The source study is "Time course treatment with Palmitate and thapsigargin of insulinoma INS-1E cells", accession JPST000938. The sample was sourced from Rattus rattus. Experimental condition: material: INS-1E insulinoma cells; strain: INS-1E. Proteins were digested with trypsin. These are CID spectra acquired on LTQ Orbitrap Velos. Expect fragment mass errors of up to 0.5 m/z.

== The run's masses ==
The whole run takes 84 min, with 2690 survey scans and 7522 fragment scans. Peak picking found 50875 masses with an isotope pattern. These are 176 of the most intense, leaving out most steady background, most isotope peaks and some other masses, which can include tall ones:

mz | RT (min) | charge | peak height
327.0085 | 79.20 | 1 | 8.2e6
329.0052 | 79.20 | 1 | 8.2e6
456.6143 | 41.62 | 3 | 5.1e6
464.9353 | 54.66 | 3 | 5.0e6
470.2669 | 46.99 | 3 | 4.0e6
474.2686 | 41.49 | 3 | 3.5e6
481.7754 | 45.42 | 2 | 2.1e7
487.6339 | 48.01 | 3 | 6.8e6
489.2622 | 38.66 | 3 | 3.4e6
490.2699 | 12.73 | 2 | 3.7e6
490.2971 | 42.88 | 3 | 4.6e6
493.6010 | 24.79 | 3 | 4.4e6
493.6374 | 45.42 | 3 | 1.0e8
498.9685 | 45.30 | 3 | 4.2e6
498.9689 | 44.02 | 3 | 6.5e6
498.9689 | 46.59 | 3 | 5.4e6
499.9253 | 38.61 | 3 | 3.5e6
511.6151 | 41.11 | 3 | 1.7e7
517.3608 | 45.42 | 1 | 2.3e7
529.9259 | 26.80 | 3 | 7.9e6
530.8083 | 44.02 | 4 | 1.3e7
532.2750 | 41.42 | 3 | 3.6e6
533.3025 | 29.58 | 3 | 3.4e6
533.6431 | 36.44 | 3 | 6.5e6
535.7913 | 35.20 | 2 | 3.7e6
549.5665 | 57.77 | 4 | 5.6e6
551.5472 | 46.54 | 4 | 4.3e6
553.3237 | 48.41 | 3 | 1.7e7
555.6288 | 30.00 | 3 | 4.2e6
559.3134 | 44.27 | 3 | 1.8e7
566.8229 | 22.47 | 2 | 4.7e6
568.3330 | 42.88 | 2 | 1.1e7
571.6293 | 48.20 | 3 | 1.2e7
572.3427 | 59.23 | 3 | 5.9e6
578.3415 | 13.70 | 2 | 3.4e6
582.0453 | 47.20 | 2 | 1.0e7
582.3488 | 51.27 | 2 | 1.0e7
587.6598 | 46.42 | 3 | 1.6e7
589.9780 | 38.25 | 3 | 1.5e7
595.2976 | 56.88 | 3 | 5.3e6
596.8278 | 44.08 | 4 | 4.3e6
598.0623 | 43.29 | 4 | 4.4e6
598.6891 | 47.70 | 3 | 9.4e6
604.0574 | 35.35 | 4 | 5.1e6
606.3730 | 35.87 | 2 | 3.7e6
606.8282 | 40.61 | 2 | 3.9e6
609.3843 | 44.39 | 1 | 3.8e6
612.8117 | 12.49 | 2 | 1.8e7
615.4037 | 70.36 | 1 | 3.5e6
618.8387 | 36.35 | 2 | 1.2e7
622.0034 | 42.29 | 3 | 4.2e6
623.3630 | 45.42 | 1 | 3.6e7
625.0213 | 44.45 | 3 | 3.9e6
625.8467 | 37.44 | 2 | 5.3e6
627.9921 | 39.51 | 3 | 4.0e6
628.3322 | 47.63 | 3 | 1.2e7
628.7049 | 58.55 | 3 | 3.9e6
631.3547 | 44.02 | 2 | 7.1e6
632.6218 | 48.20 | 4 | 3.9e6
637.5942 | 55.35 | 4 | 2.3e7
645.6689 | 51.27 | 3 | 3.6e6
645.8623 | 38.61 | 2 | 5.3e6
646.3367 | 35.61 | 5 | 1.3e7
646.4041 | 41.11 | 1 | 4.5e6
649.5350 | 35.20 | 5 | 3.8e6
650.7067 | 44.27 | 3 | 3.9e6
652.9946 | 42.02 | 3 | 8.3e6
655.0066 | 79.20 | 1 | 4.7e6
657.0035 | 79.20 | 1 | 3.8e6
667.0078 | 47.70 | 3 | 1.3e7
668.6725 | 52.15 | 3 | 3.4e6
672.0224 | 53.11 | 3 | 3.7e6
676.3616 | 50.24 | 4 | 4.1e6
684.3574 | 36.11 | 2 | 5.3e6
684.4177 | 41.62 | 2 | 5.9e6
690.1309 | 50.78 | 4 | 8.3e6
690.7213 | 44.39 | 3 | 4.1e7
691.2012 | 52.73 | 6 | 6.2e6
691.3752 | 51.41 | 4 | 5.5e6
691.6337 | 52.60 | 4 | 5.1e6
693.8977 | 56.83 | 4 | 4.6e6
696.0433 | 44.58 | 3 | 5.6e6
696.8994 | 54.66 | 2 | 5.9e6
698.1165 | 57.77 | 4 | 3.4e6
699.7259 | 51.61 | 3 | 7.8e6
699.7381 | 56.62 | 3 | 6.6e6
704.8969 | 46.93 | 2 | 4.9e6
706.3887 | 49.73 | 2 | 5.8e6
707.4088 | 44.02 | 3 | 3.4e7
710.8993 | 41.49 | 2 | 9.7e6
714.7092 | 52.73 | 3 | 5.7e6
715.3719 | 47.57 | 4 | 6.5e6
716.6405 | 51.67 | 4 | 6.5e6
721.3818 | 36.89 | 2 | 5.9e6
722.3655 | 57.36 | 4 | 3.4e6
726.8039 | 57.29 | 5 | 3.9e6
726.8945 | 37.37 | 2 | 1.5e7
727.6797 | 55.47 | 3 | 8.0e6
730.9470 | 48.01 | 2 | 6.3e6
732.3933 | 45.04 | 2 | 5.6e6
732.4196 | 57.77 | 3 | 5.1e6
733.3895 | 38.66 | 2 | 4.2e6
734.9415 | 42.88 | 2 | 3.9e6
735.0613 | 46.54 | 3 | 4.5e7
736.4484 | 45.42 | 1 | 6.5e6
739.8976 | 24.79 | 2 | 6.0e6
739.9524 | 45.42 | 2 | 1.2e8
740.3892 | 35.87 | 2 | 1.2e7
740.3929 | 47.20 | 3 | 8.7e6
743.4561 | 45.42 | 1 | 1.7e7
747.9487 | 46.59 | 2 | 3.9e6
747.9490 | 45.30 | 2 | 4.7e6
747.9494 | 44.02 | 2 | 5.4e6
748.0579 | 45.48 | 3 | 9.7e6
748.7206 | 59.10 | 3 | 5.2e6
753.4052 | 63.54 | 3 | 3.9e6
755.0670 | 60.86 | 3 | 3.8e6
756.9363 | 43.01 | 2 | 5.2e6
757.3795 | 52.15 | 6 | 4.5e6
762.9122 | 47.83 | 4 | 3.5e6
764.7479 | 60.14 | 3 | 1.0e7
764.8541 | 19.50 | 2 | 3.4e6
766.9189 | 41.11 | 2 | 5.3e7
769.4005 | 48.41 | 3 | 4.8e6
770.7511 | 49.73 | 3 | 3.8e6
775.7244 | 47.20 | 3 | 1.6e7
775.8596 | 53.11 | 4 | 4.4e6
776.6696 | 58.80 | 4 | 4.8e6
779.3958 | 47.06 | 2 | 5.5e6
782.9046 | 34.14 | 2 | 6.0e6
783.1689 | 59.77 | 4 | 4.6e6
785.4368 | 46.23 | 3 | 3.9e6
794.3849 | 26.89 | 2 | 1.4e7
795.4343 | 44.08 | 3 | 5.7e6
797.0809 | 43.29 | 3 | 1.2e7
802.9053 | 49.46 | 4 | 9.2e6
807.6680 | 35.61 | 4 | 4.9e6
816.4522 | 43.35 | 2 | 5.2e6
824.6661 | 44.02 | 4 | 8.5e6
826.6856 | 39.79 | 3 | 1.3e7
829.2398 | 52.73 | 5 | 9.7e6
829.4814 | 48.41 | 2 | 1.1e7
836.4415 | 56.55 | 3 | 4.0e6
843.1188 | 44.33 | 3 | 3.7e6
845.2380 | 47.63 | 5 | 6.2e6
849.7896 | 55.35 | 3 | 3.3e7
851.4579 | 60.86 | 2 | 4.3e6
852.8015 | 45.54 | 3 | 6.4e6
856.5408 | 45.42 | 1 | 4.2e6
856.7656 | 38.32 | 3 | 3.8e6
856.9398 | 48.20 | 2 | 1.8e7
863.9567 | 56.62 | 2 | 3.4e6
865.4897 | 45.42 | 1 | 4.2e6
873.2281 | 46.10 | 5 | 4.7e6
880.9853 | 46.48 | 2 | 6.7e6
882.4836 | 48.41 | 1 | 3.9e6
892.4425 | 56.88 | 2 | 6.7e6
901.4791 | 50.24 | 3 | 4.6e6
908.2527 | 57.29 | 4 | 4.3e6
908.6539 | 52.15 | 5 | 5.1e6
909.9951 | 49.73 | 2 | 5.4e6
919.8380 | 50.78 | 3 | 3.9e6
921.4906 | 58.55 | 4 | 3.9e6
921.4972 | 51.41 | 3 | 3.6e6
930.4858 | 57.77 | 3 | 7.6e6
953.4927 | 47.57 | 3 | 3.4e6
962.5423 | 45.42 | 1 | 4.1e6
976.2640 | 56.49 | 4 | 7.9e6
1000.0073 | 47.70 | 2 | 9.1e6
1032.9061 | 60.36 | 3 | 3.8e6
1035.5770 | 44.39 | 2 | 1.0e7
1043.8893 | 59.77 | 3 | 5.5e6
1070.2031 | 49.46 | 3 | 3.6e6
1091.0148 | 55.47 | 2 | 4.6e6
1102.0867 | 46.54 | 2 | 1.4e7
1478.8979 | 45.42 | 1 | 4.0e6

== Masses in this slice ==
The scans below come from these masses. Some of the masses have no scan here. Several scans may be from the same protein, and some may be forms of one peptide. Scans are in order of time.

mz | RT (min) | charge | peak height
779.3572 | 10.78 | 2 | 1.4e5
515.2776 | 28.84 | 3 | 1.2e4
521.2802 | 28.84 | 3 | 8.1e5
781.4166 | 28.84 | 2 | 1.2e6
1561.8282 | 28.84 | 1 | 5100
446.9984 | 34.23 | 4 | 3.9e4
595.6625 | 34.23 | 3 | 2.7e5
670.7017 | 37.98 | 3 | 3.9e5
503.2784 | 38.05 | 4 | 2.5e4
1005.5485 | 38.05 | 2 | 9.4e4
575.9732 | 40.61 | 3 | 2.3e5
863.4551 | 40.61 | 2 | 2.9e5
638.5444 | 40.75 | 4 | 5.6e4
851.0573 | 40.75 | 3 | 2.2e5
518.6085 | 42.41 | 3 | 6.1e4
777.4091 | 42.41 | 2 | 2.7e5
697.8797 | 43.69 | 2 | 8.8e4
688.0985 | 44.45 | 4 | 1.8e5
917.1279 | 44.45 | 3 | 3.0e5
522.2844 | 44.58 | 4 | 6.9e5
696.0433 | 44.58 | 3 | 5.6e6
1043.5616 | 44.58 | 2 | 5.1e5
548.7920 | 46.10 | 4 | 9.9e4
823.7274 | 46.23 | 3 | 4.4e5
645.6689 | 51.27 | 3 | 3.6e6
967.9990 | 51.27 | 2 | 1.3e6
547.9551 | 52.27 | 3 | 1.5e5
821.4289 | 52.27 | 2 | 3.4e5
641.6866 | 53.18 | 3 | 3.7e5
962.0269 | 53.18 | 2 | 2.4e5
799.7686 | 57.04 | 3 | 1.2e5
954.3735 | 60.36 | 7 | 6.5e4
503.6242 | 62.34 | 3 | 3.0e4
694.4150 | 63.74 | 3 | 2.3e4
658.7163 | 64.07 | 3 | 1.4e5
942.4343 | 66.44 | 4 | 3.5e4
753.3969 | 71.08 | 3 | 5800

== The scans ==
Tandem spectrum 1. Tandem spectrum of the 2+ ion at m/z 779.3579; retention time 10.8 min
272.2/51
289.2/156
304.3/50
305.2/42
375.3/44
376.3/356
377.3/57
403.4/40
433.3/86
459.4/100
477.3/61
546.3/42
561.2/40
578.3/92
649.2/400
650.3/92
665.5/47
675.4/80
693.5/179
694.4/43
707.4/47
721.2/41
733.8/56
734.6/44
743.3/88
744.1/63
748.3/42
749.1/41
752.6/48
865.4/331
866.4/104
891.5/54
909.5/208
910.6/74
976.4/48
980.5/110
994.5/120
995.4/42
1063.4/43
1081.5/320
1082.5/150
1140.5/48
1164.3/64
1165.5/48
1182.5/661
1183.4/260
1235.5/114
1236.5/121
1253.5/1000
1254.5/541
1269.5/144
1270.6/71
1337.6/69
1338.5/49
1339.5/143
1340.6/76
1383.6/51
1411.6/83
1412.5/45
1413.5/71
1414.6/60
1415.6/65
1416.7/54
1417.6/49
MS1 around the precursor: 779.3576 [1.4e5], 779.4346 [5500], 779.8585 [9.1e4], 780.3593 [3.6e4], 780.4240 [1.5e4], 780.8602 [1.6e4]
Proposed peptides:
1. [iTRAQ8plex]-ATSESEAC[Carbamidomethyl]ENR - 0.99
Peak assignments: y2-17 272.2, y2 289.2, b1 376.3, b1 M+1 377.3, y7(2+) 433.3, b2-18 459.4, b2 477.3, y4-17 561.2, y4 578.3, y5 649.2, y5 M+1 650.3, a4 665.5, b4-18 675.4, b4 693.5, b4 M+1 694.4, y7 865.4, y7 M+1 866.4, b6-18 891.5, b6 909.5, b6 M+1 910.6, y8-18 976.4, b7 980.5, y8 994.5, y8 M+1 995.4, y9-18 1063.4, y9 1081.5, y9 M+1 1082.5, b8 1140.5, y10 1182.5, y10 M+1 1183.4, b9 1269.5, b9 M+1 1270.6, b10 1383.6

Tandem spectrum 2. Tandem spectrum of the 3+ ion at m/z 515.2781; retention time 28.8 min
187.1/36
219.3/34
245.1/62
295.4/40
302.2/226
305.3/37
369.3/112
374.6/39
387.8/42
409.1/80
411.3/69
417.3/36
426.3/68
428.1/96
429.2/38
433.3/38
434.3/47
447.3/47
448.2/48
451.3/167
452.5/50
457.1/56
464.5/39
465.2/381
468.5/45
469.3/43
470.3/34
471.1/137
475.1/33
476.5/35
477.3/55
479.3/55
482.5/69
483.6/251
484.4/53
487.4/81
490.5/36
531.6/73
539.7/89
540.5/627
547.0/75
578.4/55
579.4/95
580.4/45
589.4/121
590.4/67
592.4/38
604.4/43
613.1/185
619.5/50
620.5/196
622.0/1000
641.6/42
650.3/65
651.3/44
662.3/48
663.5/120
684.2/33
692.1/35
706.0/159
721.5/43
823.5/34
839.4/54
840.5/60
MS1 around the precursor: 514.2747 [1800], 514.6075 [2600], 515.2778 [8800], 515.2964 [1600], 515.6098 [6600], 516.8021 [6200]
Proposed peptides:
1. [iTRAQ8plex]-K[iTRAQ8plex]NDIYGE[Dehydrated]D - 0.75
2. [iTRAQ8plex]-K[iTRAQ8plex]NDIYGED[Dehydrated] - 0.15
Too few site-determining ions to place the modification firmly.
Peak assignments under the best match: y2 245.1, y3 302.2, b1(2+) 369.3, y4 465.2, b3(2+) 483.6, b4(2+) 540.5, b5-18(2+) 613.1, b5(2+) 622.0, b7(2+) 706.0

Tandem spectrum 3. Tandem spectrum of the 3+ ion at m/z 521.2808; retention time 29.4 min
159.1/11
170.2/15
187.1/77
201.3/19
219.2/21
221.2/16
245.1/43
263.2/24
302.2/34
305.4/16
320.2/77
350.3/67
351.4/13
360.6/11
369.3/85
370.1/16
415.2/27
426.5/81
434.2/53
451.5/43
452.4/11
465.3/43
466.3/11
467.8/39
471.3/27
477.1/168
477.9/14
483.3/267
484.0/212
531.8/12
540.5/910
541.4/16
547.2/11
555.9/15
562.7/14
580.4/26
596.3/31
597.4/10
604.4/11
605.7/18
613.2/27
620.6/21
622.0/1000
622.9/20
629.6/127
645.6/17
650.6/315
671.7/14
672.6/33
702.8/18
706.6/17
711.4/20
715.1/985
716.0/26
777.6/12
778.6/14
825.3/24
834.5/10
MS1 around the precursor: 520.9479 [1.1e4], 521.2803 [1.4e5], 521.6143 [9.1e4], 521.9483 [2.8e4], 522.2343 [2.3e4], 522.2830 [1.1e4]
Proposed peptides:
1. [iTRAQ8plex]-K[iTRAQ8plex]NDIYGED - 0.99
Peak assignments: y2-18 245.1, y2 263.2, y3-18 302.2, y3 320.2, b1(2+) 369.3, b2(2+) 426.5, y4-18 465.3, y4-18 M+1 466.3, y4 483.3, b4(2+) 540.5, y5 596.3, y5 M+1 597.4, b5(2+) 622.0, b6(2+) 650.6, y6 711.4, b7(2+) 715.1, y7 825.3

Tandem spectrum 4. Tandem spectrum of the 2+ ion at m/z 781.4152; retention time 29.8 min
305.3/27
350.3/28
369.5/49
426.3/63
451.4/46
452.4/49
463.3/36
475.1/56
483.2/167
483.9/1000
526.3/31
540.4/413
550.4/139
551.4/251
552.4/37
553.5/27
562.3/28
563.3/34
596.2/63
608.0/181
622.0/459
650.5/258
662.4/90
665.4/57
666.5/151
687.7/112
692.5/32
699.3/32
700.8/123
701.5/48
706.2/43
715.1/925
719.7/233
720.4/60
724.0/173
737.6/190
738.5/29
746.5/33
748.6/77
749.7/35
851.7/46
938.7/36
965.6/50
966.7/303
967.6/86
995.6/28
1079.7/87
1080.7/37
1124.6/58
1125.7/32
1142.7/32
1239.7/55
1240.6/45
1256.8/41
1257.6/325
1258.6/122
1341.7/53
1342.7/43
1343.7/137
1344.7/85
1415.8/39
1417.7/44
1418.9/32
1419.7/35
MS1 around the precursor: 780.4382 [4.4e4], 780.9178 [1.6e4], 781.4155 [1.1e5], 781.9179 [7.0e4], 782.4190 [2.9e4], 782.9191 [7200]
The same neutral mass as scan 3, in a different charge state and at about the same time. Recurring here: that scan's b4(2+), b5(2+), b6(2+), b7(2+), y4 and y5.
Proposed peptides:
1. [iTRAQ8plex]-K[iTRAQ8plex]NDIYGED - 0.99
Peak assignments: y4 483.2, b4(2+) 540.4, y5 596.2, b5(2+) 622.0, b6(2+) 650.5, b7(2+) 715.1, b1 737.6, b1 M+1 738.5, b2 851.7, a3 938.7, b3 966.7, b3 M+1 967.6, b4 1079.7, b4 M+1 1080.7

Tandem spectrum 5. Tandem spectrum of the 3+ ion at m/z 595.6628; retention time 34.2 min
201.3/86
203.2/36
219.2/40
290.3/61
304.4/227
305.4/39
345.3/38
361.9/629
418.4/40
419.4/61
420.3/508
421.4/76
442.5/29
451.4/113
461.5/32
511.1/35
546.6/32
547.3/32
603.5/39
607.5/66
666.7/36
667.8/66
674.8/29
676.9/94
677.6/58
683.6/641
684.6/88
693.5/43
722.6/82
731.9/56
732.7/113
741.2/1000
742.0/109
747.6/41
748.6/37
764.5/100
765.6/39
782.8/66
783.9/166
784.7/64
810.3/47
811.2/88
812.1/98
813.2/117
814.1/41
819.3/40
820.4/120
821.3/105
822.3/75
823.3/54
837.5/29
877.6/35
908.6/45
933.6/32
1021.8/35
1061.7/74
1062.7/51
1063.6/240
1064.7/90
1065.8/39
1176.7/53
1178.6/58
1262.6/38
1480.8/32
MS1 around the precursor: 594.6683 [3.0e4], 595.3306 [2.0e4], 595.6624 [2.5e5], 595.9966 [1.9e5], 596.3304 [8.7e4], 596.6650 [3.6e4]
Proposed peptides:
1. [iTRAQ8plex]-N[Deamidated]C[Carbamidomethyl]LALADDRK[iTRAQ8plex] - 0.99
Peak assignments: y2(2+) 304.4, y3(2+) 361.9, y4(2+) 419.4, b1 420.3, b1 M+1 421.4, y1 451.4, y8(2+) 603.5, y2 607.5, y9(2+) 683.6, b3 693.5, y3 722.6, b4 764.5, b4 M+1 765.6, y4 837.5, b5 877.6, y5 908.6, y6 1021.8, b7 1063.6, b7 M+1 1064.7, b8 1178.6

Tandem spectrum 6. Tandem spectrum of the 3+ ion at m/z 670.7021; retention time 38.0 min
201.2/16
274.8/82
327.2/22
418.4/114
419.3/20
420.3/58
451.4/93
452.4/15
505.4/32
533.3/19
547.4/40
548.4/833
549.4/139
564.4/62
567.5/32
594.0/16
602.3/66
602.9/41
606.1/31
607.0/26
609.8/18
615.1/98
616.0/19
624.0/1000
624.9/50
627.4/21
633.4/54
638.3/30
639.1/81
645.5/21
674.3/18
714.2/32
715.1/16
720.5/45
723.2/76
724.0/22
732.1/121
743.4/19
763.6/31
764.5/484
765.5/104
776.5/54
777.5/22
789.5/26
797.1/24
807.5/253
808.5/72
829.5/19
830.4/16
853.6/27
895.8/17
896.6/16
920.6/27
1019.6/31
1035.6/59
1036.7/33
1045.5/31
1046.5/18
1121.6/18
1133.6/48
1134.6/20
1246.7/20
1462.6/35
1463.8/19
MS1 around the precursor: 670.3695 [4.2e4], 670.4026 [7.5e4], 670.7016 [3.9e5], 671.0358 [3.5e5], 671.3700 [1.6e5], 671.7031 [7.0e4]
Proposed peptides:
1. [iTRAQ8plex]-LSQSSPDNITDPK[iTRAQ8plex] - 0.99
Peak assignments: y2(2+) 274.8, b1 418.4, b1 M+1 419.3, y1 451.4, y1 M+1 452.4, b2 505.4, y2 548.4, y2 M+1 549.4, b8(2+) 567.5, y8(2+) 602.3, b9-18(2+) 615.1, b9(2+) 624.0, b3 633.4, y3-18 645.5, b4 720.5, b11(2+) 732.1, y4 764.5, y4 M+1 765.5, b5-18 789.5, y12(2+) 797.1, b5 807.5, b5 M+1 808.5, b7 1019.6, b8 1133.6, b8 M+1 1134.6, b9 1246.7

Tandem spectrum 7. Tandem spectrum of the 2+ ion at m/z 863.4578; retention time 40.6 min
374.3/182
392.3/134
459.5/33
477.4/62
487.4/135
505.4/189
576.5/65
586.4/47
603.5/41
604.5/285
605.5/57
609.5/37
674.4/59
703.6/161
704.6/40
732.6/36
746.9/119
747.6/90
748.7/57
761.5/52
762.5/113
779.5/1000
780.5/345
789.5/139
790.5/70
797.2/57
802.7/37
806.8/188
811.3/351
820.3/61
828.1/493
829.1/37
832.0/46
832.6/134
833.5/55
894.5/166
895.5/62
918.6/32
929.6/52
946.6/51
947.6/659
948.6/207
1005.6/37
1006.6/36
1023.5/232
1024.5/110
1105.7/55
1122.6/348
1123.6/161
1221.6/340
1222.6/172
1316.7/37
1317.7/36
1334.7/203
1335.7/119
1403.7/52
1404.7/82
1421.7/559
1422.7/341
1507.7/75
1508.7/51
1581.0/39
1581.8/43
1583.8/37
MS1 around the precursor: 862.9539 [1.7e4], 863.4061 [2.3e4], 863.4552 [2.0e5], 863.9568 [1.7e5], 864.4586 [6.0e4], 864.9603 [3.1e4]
Proposed peptides:
1. [iTRAQ8plex]-SIVVEDNRFQQS - 0.99
Peak assignments: b1 392.3, a2 477.4, b2-18 487.4, b2 505.4, a3 576.5, b3-18 586.4, b3 604.5, b3 M+1 605.5, b4 703.6, b4 M+1 704.6, b10(2+) 746.9, y6-18 761.5, y6-17 762.5, y6 779.5, y6 M+1 780.5, b11(2+) 811.3, b5 832.6, b5 M+1 833.5, y7 894.5, y7 M+1 895.5, b6-18 929.6, b6 947.6, b6 M+1 948.6, y8-18 1005.6, y8 1023.5, y8 M+1 1024.5, y9-17 1105.7, y9 1122.6, y9 M+1 1123.6, y10 1221.6, y10 M+1 1222.6, y11-18 1316.7, y11 1334.7, y11 M+1 1335.7

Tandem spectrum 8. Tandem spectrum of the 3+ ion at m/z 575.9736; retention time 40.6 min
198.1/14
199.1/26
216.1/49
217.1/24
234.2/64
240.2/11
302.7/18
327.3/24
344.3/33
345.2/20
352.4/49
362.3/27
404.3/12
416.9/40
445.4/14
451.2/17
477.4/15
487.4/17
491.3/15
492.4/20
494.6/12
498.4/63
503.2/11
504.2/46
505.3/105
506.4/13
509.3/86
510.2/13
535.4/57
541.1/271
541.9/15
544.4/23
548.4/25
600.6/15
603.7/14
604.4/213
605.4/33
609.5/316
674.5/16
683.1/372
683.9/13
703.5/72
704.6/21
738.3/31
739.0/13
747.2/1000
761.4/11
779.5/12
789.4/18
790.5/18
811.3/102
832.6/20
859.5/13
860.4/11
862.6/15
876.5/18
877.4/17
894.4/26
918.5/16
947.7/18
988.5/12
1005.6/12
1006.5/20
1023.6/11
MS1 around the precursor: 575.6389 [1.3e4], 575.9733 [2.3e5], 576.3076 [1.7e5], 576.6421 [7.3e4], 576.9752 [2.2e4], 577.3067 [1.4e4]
The same neutral mass as scan 7, in a different charge state and at about the same time. The peaks in common include that scan's b2, b3, b4, b10(2+), b11(2+) and y7.
Proposed peptides:
1. [iTRAQ8plex]-SIVVEDNRFQQS - 0.99
Peak assignments: y2-18 216.1, y2 234.2, y3-18 344.3, y3 362.3, b2 505.3, b2 M+1 506.4, y4 509.3, y4 M+1 510.2, b3 604.4, b3 M+1 605.4, b8(2+) 609.5, b9(2+) 683.1, b4 703.5, b4 M+1 704.6, b10(2+) 747.2, b11(2+) 811.3, y7 894.4

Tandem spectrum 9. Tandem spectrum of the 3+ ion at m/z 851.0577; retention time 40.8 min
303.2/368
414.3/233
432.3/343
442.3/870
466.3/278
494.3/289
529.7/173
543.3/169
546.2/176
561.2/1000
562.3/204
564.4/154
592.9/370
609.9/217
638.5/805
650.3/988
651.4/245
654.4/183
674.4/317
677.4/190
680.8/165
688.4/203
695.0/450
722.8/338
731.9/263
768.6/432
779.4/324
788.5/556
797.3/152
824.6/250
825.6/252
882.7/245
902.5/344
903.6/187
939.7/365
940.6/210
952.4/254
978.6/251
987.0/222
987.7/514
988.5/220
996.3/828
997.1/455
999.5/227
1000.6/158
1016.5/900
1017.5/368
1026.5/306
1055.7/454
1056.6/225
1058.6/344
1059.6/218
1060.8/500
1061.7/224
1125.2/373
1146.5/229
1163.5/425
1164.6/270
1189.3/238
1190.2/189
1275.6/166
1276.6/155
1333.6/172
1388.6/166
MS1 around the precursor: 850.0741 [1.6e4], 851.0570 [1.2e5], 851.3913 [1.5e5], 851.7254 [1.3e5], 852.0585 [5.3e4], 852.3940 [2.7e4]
Proposed peptides:
1. [iTRAQ8plex]-HPDFADAC[Carbamidomethyl]GLM[Oxidation]NNNIEEQR - 0.99
Peak assignments: y2 303.2, a1 or y3-18 414.3, y3 432.3, b1 442.3, b6(2+) 494.3, y4-18 543.3, y4 561.2, y4 M+1 562.3, b8(2+) 609.9, b9(2+) 638.5, b3 654.4, y5 674.4, b10(2+) 695.0, b11(2+) 768.6, y6 788.5, b12(2+) 825.6, b13(2+) 882.7, y7 902.5, y7 M+1 903.6, b14(2+) 939.7, b15-18(2+) 987.0, b15(2+) 996.3, y8-17 999.5, y8-17 M+1 1000.6, y8 1016.5, y8 M+1 1017.5, y18(2+) 1055.7, b7 1058.6, b7 M+1 1059.6, b16(2+) 1060.8, b17(2+) 1125.2, y9-17 1146.5, y9 1163.5, y9 M+1 1164.6, b18(2+) 1189.3, b9 1275.6, y11 1333.6, b10 1388.6

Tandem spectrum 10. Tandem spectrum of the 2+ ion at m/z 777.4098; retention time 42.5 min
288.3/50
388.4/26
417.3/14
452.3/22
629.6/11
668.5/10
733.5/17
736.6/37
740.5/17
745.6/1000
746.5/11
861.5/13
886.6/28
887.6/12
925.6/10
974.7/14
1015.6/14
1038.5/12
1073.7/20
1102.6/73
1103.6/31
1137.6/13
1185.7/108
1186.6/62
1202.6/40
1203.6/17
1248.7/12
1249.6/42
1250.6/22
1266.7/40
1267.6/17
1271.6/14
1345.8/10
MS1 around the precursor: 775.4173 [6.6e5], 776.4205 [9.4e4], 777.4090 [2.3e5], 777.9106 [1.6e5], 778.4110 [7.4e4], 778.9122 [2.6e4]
Proposed peptides:
1. [iTRAQ8plex]-M[Oxidation]SEEQLVELR - 0.99
Peak assignments: y2 288.3, y3 417.3, b1 452.3, y7 886.6, y7 M+1 887.6, y9 1102.6, y9 M+1 1103.6, b7 1137.6, b8-18 1248.7, b8-17 1249.6, b8-17 M+1 1250.6, b8 1266.7, b8 M+1 1267.6

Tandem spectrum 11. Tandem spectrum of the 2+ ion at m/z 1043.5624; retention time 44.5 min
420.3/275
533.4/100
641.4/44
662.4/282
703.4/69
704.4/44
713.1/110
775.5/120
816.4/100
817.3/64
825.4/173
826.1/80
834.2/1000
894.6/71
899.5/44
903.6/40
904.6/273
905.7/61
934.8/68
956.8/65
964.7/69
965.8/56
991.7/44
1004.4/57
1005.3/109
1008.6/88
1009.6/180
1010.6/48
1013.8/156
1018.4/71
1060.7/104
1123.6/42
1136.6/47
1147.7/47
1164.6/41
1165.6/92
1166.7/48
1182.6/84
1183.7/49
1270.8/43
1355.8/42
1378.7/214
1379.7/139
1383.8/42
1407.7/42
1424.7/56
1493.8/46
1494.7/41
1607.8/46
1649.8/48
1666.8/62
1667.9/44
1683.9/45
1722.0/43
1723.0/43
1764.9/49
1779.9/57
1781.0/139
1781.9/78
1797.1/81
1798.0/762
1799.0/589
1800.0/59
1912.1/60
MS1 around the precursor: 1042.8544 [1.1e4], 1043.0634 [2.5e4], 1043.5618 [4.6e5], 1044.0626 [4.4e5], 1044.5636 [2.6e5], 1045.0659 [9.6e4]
Proposed peptides:
1. [iTRAQ8plex]-DLEIERPILGQNDNR - 0.99
Peak assignments: b1 420.3, b2 533.4, b3 662.4, y6 703.4, y12(2+) 713.1, b4 775.5, y7 816.4, y7 M+1 817.3, y14(2+) 834.2, b13(2+) 899.5, b5 904.6, b5 M+1 905.7, y9-18 1008.6, y9-17 1009.6, y9-17 M+1 1010.6, b6 1060.7, y10-18 1164.6, y10-17 1165.6, y10-17 M+1 1166.7, y10 1182.6, y10 M+1 1183.7, b8 1270.8, a9 1355.8, b9 1383.8, y12-17 1407.7, y12 1424.7, b13-18 1779.9, b13-17 1781.0, b13-17 M+1 1781.9, b13 1798.0, b13 M+1 1799.0, b14 1912.1

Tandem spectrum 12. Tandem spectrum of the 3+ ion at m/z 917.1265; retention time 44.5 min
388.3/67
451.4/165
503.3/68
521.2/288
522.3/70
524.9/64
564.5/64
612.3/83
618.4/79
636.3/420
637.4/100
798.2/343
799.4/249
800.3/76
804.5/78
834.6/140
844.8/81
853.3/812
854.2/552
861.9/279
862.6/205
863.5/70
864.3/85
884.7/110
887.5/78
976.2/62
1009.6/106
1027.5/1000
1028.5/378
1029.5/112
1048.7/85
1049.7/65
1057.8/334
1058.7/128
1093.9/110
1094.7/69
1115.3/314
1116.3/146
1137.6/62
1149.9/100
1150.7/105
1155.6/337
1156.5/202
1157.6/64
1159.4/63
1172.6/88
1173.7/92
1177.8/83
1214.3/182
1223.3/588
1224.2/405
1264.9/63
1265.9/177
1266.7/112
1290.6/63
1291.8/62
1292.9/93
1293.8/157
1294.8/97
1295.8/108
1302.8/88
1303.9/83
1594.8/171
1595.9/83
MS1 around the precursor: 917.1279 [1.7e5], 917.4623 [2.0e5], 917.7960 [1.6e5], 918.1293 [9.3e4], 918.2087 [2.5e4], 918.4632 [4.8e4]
Proposed peptides:
1. [iTRAQ8plex]-TDDYLDQPC[Carbamidomethyl]C[Carbamidomethyl]ETINRIK[iTRAQ8plex] - 0.99
Peak assignments: y1 451.4, b2-18 503.3, b2 521.2, b2 M+1 522.3, y6(2+) 524.9, y2 564.5, b3 636.3, b3 M+1 637.4, y10(2+) 798.2, y4 834.6, y11(2+) 861.9, y13(2+) 976.2, b6-18 1009.6, b6 1027.5, b6 M+1 1028.5, y6 1048.7, y6 M+1 1049.7, y14(2+) 1057.8, b15(2+) 1093.9, y15(2+) 1115.3, b7-18 1137.6, b16(2+) 1149.9, b7 1155.6, b7 M+1 1156.5, y16(2+) 1172.6, y7 1177.8, y10 1594.8, y10 M+1 1595.9

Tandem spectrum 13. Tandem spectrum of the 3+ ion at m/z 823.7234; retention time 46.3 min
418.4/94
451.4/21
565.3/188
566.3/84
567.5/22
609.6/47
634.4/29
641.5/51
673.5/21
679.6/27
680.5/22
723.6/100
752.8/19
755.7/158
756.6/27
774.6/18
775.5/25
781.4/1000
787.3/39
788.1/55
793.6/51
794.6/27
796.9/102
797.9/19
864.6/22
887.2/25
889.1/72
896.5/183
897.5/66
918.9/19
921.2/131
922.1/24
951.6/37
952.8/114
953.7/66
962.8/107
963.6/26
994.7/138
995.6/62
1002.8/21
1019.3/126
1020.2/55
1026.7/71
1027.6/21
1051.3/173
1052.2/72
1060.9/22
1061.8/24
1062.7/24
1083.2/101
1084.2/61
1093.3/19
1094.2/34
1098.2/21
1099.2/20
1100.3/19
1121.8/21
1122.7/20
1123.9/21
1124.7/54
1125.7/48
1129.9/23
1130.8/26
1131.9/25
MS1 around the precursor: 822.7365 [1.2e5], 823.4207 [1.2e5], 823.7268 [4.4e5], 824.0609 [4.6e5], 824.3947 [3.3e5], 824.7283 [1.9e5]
Proposed peptides:
1. [iTRAQ8plex]-LSEFDVEM[Oxidation]SM[Oxidation]RQDVYQR - 0.70
2. none of these - 0.30
Peak assignments: b1 418.4, y4 565.3, y4 M+1 566.3, b3 634.4, y10(2+) 673.5, b4 781.4, b5 896.5, b5 M+1 897.5, b13(2+) 952.8, b7 1124.7, b7 M+1 1125.7

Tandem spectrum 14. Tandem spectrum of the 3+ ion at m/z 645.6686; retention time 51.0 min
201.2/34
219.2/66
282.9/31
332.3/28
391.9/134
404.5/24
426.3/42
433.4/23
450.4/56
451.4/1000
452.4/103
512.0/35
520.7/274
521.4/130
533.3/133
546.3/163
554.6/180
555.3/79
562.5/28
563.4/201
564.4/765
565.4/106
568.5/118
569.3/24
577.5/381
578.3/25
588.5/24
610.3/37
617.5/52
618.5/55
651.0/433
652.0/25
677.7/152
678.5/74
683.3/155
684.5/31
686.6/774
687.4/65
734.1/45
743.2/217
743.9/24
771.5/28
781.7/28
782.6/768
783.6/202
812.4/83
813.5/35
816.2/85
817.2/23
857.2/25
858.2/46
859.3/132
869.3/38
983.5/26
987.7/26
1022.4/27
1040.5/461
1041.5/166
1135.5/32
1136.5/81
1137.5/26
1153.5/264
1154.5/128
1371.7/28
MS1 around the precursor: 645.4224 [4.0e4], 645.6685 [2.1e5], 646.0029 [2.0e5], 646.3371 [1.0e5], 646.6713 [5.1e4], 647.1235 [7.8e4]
Proposed peptides:
1. [Acetyl]-M[Oxidation]DHLQEGNGIFALK[iTRAQ8plex] - 0.99
Peak assignments: y2(2+) 282.9, y4(2+) 391.9, b7-18(2+) 426.3, y1-18 433.4, y1 451.4, y1 M+1 452.4, b9(2+) 520.7, b4 555.3, y8(2+) 562.5, y2 564.4, y2 M+1 565.4, b10-18(2+) 568.5, b10(2+) 577.5, y3-18 617.5, b11(2+) 651.0, b5 683.3, b5 M+1 684.5, b12(2+) 686.6, b13(2+) 743.2, y4 782.6, y4 M+1 783.6, b6 812.4, b6 M+1 813.5, y12(2+) 816.2, b7 869.3, b8 983.5, b9-18 1022.4, b9 1040.5, b9 M+1 1041.5, b10-18 1135.5, b10-17 1136.5, b10-17 M+1 1137.5, b10 1153.5, b10 M+1 1154.5, b12 1371.7

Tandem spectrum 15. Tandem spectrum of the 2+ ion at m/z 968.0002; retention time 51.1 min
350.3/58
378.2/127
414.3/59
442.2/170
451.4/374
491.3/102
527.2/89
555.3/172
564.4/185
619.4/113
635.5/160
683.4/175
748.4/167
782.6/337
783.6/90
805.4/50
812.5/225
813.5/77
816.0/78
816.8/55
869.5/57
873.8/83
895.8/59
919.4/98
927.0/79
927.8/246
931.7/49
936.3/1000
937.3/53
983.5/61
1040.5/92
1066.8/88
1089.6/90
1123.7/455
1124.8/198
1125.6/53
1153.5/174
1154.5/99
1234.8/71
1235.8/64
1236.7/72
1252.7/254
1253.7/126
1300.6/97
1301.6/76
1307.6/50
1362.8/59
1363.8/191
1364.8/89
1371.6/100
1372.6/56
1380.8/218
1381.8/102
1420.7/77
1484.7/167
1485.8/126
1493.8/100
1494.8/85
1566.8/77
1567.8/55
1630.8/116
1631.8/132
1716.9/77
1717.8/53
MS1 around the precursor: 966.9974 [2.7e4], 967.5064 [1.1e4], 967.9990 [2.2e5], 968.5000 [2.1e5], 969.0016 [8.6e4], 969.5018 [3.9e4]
Same neutral mass as scan 14, in a different charge state and at about the same time. The peaks in common include scan 14's b8, b9, b10, b12, y1, y2, y4 and y12(2+).
Proposed peptides:
1. [Acetyl]-M[Oxidation]DHLQEGNGIFALK[iTRAQ8plex] - 0.99
Peak assignments: a3 414.3, b3 442.2, y1 451.4, a4 527.2, b4 555.3, y2 564.4, y3 635.5, b5 683.4, y4 782.6, y4 M+1 783.6, b6 812.5, b6 M+1 813.5, y12(2+) 816.0, b7 869.5, y13(2+) 873.8, y5 895.8, b8 983.5, b9 1040.5, y7 1066.8, y8 1123.7, y8 M+1 1124.8, b10 1153.5, b10 M+1 1154.5, y9-18 1234.8, y9 1252.7, y9 M+1 1253.7, b11 1300.6, b11 M+1 1301.6, y10-18 1362.8, y10-17 1363.8, y10-17 M+1 1364.8, b12 1371.6, b12 M+1 1372.6, y10 1380.8, y10 M+1 1381.8, b13 1484.7, b13 M+1 1485.8, y11 1493.8, y11 M+1 1494.8

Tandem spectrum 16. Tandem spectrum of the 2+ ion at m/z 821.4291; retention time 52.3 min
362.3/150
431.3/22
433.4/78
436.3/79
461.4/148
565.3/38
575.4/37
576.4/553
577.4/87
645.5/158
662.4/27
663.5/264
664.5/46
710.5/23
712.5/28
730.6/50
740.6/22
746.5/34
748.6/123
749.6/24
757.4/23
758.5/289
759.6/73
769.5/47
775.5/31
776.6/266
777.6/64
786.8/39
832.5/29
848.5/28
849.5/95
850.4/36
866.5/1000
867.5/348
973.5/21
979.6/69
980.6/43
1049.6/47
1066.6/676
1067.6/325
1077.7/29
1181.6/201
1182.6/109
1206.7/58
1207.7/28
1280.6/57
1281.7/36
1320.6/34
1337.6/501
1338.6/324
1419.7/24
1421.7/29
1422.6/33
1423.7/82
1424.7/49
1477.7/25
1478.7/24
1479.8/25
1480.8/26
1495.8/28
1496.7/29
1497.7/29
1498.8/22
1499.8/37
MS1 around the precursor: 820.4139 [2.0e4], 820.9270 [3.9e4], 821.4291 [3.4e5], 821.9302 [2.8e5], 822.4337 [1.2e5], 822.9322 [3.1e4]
Proposed peptides:
1. [iTRAQ8plex]-GVDSIPGFEFNR - 0.99
Peak assignments: b1 362.3, a2 433.4, y3 436.3, b2 461.4, y4 565.3, b3 576.4, b3 M+1 577.4, b4-18 645.5, b4 663.5, b4 M+1 664.5, y5 712.5, a5 748.6, b5-18 758.5, b5-18 M+1 759.6, y6 769.5, b5 776.6, b5 M+1 777.6, y7-18 848.5, y7-17 849.5, y7-17 M+1 850.4, y7 866.5, y7 M+1 867.5, y8 979.6, y8 M+1 980.6, y9 1066.6, y9 M+1 1067.6, b8 1077.7, y10 1181.6, y10 M+1 1182.6, b9 1206.7, b9 M+1 1207.7, y11 1280.6, y11 M+1 1281.7

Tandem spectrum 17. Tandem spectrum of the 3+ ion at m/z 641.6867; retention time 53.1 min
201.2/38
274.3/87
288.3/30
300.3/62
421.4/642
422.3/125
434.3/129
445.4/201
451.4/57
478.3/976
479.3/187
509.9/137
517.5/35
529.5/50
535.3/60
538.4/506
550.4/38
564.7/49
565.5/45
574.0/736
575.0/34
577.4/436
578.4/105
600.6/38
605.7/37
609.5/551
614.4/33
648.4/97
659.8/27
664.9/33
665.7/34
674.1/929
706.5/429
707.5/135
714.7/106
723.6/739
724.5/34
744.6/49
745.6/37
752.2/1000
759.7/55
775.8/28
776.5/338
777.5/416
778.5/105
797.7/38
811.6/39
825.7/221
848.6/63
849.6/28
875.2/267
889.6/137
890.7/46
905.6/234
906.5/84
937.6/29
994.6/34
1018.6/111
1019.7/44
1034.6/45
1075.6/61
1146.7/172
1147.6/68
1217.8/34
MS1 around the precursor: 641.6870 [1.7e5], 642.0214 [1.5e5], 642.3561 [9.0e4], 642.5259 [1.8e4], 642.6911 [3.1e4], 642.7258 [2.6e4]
Proposed peptides:
1. [iTRAQ8plex]-ETLQLEGAAEVGFVR - 0.99
Peak assignments: y2 274.3, y3 421.4, y3 M+1 422.3, b1 434.3, y4 478.3, y4 M+1 479.3, b7-18(2+) 529.5, b2 535.3, b7(2+) 538.4, b8(2+) 574.0, y5 577.4, y5 M+1 578.4, b9-18(2+) 600.6, b9(2+) 609.5, b3 648.4, b10(2+) 674.1, y6 706.5, y6 M+1 707.5, b11-18(2+) 714.7, b11(2+) 723.6, b12(2+) 752.2, b4 776.5, y7 777.5, y7 M+1 778.5, b13(2+) 825.7, y8 848.6, y8 M+1 849.6, b14(2+) 875.2, b5 889.6, b5 M+1 890.7, y9 905.6, y9 M+1 906.5, b6 1018.6, b6 M+1 1019.7, y10 1034.6, b7 1075.6, b8 1146.7, b9 1217.8

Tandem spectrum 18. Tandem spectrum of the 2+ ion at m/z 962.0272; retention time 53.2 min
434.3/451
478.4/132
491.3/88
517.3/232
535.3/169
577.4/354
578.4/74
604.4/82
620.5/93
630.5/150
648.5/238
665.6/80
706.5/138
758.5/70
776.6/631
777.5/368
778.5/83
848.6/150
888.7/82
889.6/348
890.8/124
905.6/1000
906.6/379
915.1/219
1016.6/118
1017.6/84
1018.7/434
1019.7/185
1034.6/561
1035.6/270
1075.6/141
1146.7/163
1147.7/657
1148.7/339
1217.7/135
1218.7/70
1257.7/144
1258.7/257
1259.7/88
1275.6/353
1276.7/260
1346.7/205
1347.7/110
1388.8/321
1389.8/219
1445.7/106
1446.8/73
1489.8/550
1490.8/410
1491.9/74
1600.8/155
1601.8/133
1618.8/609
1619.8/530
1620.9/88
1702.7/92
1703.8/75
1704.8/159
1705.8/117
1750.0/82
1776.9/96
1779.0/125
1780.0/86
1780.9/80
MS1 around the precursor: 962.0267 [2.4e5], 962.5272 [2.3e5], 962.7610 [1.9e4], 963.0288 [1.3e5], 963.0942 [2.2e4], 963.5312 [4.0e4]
The same neutral mass as scan 17, at another charge and at about the same time. Recurring here: that scan's b8, b9, y4, y5, y6, y8, y9 and y10.
Proposed peptides:
1. [iTRAQ8plex]-ETLQLEGAAEVGFVR - 0.99
Peak assignments: b1 434.3, y4 478.4, b2-18 517.3, b2 535.3, y5 577.4, y5 M+1 578.4, a3 620.5, b3-18 630.5, b3 648.5, y6 706.5, b4-18 758.5, b4 776.6, y8 848.6, b5 889.6, b5 M+1 890.8, y9 905.6, y9 M+1 906.6, y10-18 1016.6, b6 1018.7, b6 M+1 1019.7, y10 1034.6, y10 M+1 1035.6, b7 1075.6, b8 1146.7, y11 1147.7, y11 M+1 1148.7, b9 1217.7, b9 M+1 1218.7, y12-18 1257.7, y12-17 1258.7, y12-17 M+1 1259.7, y12 1275.6, y12 M+1 1276.7, b10 1346.7, b10 M+1 1347.7, y13 1388.8, y13 M+1 1389.8, b11 1445.7, b11 M+1 1446.8, y14 1489.8, y14 M+1 1490.8

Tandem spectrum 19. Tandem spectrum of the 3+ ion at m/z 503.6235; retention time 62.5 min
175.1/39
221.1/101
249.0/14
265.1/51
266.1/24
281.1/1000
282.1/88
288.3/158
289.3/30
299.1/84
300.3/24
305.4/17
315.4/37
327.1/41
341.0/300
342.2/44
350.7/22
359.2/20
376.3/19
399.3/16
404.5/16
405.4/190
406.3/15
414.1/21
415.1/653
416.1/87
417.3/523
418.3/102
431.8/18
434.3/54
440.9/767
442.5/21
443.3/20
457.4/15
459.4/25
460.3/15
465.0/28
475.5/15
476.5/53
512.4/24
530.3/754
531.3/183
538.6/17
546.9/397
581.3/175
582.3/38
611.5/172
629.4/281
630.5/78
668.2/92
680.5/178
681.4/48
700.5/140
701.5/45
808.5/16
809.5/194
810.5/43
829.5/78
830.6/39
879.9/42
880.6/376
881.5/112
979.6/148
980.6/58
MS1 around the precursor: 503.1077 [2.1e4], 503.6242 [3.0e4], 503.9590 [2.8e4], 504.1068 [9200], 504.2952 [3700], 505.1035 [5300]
Proposed peptides:
1. [iTRAQ8plex]-EFVEAVLELR - 0.99
Peak assignments: y1 175.1, y2 288.3, y5(2+) 315.4, b4(2+) 405.4, y7(2+) 415.1, y3 417.3, y3 M+1 418.3, b1 434.3, b5(2+) 440.9, y8(2+) 465.0, y4-18 512.4, y4 530.3, y4 M+1 531.3, b7(2+) 546.9, b2 581.3, b2 M+1 582.3, b8(2+) 611.5, y5 629.4, y5 M+1 630.5, b9(2+) 668.2, b3 680.5, b3 M+1 681.4, y6 700.5, y6 M+1 701.5, b4 809.5, b4 M+1 810.5, y7 829.5, y7 M+1 830.6, b5 880.6, b5 M+1 881.5, b6 979.6, b6 M+1 980.6

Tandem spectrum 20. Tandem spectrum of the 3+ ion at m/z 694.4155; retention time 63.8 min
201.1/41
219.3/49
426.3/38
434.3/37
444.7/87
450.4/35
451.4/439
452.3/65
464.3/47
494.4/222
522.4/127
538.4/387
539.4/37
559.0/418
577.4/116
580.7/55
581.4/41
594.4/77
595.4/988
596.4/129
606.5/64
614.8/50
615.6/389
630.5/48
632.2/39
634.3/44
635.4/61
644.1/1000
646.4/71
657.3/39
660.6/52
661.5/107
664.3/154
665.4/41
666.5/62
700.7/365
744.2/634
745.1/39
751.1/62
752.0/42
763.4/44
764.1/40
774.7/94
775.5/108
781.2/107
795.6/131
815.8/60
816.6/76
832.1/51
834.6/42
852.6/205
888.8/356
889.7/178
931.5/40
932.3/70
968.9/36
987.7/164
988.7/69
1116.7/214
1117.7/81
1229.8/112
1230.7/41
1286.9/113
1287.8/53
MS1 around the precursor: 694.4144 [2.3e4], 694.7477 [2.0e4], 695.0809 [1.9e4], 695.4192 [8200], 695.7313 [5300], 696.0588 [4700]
Proposed peptides:
1. [iTRAQ8plex]-EVLEIVELGISGSK[iTRAQ8plex] - 0.99
Peak assignments: y1 451.4, y1 M+1 452.3, b6(2+) 494.4, y2 538.4, y2 M+1 539.4, b7(2+) 559.0, y3-18 577.4, y3 595.4, y3 M+1 596.4, b8-18(2+) 606.5, b8(2+) 615.6, b9(2+) 644.1, b3 646.4, b10(2+) 700.7, b11(2+) 744.2, b4 775.5, y5 795.6, y6-18 834.6, y6 852.6, b5 888.8, b5 M+1 889.7, b6 987.7, b6 M+1 988.7, b7 1116.7, b7 M+1 1117.7, b8 1229.8, b8 M+1 1230.7, b9 1286.9, b9 M+1 1287.8

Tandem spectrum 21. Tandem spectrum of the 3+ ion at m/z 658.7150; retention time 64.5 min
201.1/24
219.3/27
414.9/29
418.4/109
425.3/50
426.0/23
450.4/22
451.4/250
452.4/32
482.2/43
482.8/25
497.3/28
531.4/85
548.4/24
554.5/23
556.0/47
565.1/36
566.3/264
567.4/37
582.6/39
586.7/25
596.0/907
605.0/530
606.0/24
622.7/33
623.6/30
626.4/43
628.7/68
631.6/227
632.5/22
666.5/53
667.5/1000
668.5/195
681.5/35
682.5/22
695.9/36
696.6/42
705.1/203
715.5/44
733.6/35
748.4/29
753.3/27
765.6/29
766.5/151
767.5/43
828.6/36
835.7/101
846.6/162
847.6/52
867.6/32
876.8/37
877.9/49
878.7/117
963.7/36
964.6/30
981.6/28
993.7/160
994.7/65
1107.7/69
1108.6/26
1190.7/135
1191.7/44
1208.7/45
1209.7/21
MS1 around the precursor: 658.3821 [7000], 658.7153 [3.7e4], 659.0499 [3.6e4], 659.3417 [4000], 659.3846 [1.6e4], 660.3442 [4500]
Proposed peptides:
1. [iTRAQ8plex]-IIDSLFNTVTDK[iTRAQ8plex] - 0.99
Peak assignments: b1 418.4, y1 451.4, y1 M+1 452.4, b6(2+) 497.3, b2 531.4, y2-18 548.4, b7(2+) 554.5, y7(2+) 565.1, y2 566.3, y2 M+1 567.4, b8-18(2+) 596.0, b8(2+) 605.0, y3 667.5, y3 M+1 668.5, b10(2+) 705.1, b4-18 715.5, b4 733.6, y4 766.5, y4 M+1 767.5, b5-18 828.6, b5 846.6, b5 M+1 847.6, y5 867.6, y6 981.6, b6 993.7, b6 M+1 994.7, b7 1107.7, b7 M+1 1108.6, b8-18 1190.7, b8 1208.7, b8 M+1 1209.7

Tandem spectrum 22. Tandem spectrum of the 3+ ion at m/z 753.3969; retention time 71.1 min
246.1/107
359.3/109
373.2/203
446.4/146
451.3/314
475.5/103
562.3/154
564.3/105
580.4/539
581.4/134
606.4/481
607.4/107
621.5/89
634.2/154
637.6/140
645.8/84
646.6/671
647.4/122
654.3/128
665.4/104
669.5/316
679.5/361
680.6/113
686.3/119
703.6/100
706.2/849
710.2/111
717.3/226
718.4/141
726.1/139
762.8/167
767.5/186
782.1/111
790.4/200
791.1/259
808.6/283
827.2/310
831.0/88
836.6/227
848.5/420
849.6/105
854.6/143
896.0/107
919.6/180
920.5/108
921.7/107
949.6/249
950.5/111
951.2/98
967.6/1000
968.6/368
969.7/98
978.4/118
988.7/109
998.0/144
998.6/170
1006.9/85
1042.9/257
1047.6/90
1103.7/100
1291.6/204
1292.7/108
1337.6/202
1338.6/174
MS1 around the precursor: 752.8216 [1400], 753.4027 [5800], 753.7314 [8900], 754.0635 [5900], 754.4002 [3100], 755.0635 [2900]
Proposed peptides:
1. [iTRAQ8plex]-SDFLSLPFQAIEC[Carbamidomethyl]SLAR - 0.99
Peak assignments: y2 246.1, y3 359.3, y4 446.4, y8-18(2+) 451.3, y5 606.4, y5 M+1 607.4, y11-18(2+) 637.6, y11(2+) 646.6, b3 654.3, b10(2+) 706.2, b11(2+) 762.8, b4 767.5, b12(2+) 827.2, b5-18 836.6, y7 848.5, y7 M+1 849.6, b5 854.6, y8 919.6, y8 M+1 920.5, b6-18 949.6, b6 967.6, b6 M+1 968.6, b15-18(2+) 998.0, b16(2+) 1042.9, y9 1047.6, y11 1291.6, y11 M+1 1292.7

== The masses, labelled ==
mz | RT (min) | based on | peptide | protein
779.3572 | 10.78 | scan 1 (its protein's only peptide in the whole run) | [iTRAQ8plex]-ATSESEAC[Carbamidomethyl]ENR | Nom1 (rests on one peptide)
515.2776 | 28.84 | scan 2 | [iTRAQ8plex]-K[iTRAQ8plex]NDIYGE[Dehydrated]D (site uncertain) | Gdi2
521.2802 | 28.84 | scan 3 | [iTRAQ8plex]-K[iTRAQ8plex]NDIYGED | Gdi2
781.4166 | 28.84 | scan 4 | [iTRAQ8plex]-K[iTRAQ8plex]NDIYGED | Gdi2
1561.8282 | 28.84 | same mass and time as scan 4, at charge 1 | [iTRAQ8plex]-K[iTRAQ8plex]NDIYGED | Gdi2
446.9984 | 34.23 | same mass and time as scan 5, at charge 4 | [iTRAQ8plex]-N[Deamidated]C[Carbamidomethyl]LALADDRK[iTRAQ8plex] | Macroh2a1
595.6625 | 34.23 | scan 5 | [iTRAQ8plex]-N[Deamidated]C[Carbamidomethyl]LALADDRK[iTRAQ8plex] | Macroh2a1
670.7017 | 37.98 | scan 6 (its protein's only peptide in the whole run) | [iTRAQ8plex]-LSQSSPDNITDPK[iTRAQ8plex] | Camsap2 (rests on one peptide)
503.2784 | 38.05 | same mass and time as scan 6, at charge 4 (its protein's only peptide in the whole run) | [iTRAQ8plex]-LSQSSPDNITDPK[iTRAQ8plex] | Camsap2 (rests on one peptide)
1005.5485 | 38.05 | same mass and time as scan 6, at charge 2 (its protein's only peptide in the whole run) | [iTRAQ8plex]-LSQSSPDNITDPK[iTRAQ8plex] | Camsap2 (rests on one peptide)
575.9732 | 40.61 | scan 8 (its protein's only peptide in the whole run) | [iTRAQ8plex]-SIVVEDNRFQQS | Timm21 (rests on one peptide)
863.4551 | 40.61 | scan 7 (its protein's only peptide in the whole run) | [iTRAQ8plex]-SIVVEDNRFQQS | Timm21 (rests on one peptide)
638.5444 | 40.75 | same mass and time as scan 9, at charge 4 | [iTRAQ8plex]-HPDFADAC[Carbamidomethyl]GLM[Oxidation]NNNIEEQR | Dnm1l
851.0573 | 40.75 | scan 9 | [iTRAQ8plex]-HPDFADAC[Carbamidomethyl]GLM[Oxidation]NNNIEEQR | Dnm1l
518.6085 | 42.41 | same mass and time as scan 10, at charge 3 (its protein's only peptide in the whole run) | [iTRAQ8plex]-M[Oxidation]SEEQLVELR | Spats2 (rests on one peptide)
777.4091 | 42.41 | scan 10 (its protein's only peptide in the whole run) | [iTRAQ8plex]-M[Oxidation]SEEQLVELR | Spats2 (rests on one peptide)
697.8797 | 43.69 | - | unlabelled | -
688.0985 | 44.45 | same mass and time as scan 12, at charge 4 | [iTRAQ8plex]-TDDYLDQPC[Carbamidomethyl]C[Carbamidomethyl]ETINRIK[iTRAQ8plex] | Gdi2
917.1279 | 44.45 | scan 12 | [iTRAQ8plex]-TDDYLDQPC[Carbamidomethyl]C[Carbamidomethyl]ETINRIK[iTRAQ8plex] | Gdi2
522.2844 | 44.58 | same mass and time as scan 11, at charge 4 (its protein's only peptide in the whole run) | [iTRAQ8plex]-DLEIERPILGQNDNR | Ndrg3 (rests on one peptide)
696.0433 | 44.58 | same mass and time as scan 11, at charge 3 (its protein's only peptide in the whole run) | [iTRAQ8plex]-DLEIERPILGQNDNR | Ndrg3 (rests on one peptide)
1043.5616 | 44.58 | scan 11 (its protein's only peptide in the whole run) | [iTRAQ8plex]-DLEIERPILGQNDNR | Ndrg3 (rests on one peptide)
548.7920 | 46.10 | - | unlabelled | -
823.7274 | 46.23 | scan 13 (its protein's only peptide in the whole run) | [iTRAQ8plex]-LSEFDVEM[Oxidation]SM[Oxidation]RQDVYQR (uncertain) | Thop1, if the peptide is right (rests on one peptide)
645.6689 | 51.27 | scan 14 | [Acetyl]-M[Oxidation]DHLQEGNGIFALK[iTRAQ8plex] | Serpinb6a
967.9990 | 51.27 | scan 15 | [Acetyl]-M[Oxidation]DHLQEGNGIFALK[iTRAQ8plex] | Serpinb6a
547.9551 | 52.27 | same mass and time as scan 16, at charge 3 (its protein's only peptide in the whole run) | [iTRAQ8plex]-GVDSIPGFEFNR | Rnpep (rests on one peptide)
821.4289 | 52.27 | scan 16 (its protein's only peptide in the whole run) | [iTRAQ8plex]-GVDSIPGFEFNR | Rnpep (rests on one peptide)
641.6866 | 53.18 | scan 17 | [iTRAQ8plex]-ETLQLEGAAEVGFVR | Msh2
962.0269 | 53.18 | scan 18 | [iTRAQ8plex]-ETLQLEGAAEVGFVR | Msh2
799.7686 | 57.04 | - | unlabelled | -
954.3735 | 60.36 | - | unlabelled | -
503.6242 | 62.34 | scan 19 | [iTRAQ8plex]-EFVEAVLELR | Macroh2a1
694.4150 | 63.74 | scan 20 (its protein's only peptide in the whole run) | [iTRAQ8plex]-EVLEIVELGISGSK[iTRAQ8plex] | Ral GTPase-activating protein subunit beta (A6JWW9) (rests on one peptide)
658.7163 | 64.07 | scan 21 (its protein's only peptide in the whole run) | [iTRAQ8plex]-IIDSLFNTVTDK[iTRAQ8plex] | Ugdh (rests on one peptide)
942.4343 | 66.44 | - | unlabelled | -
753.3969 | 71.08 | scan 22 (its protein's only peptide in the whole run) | [iTRAQ8plex]-SDFLSLPFQAIEC[Carbamidomethyl]SLAR | Tdrkh (rests on one peptide)

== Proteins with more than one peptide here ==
- Scans 2, 3, 4 and 12: 2 peptides of Rab GDP dissociation inhibitor beta (Gdi2, P50399, Rattus norvegicus). These scans cover residues 194-210 and 438-445 of its 445 residues.
- Scans 5 and 19: 2 peptides of Core histone macro-H2A.1 (Macroh2a1, Q02874, Rattus norvegicus). These scans cover residues 236-245 and 292-301 of its 368 residues.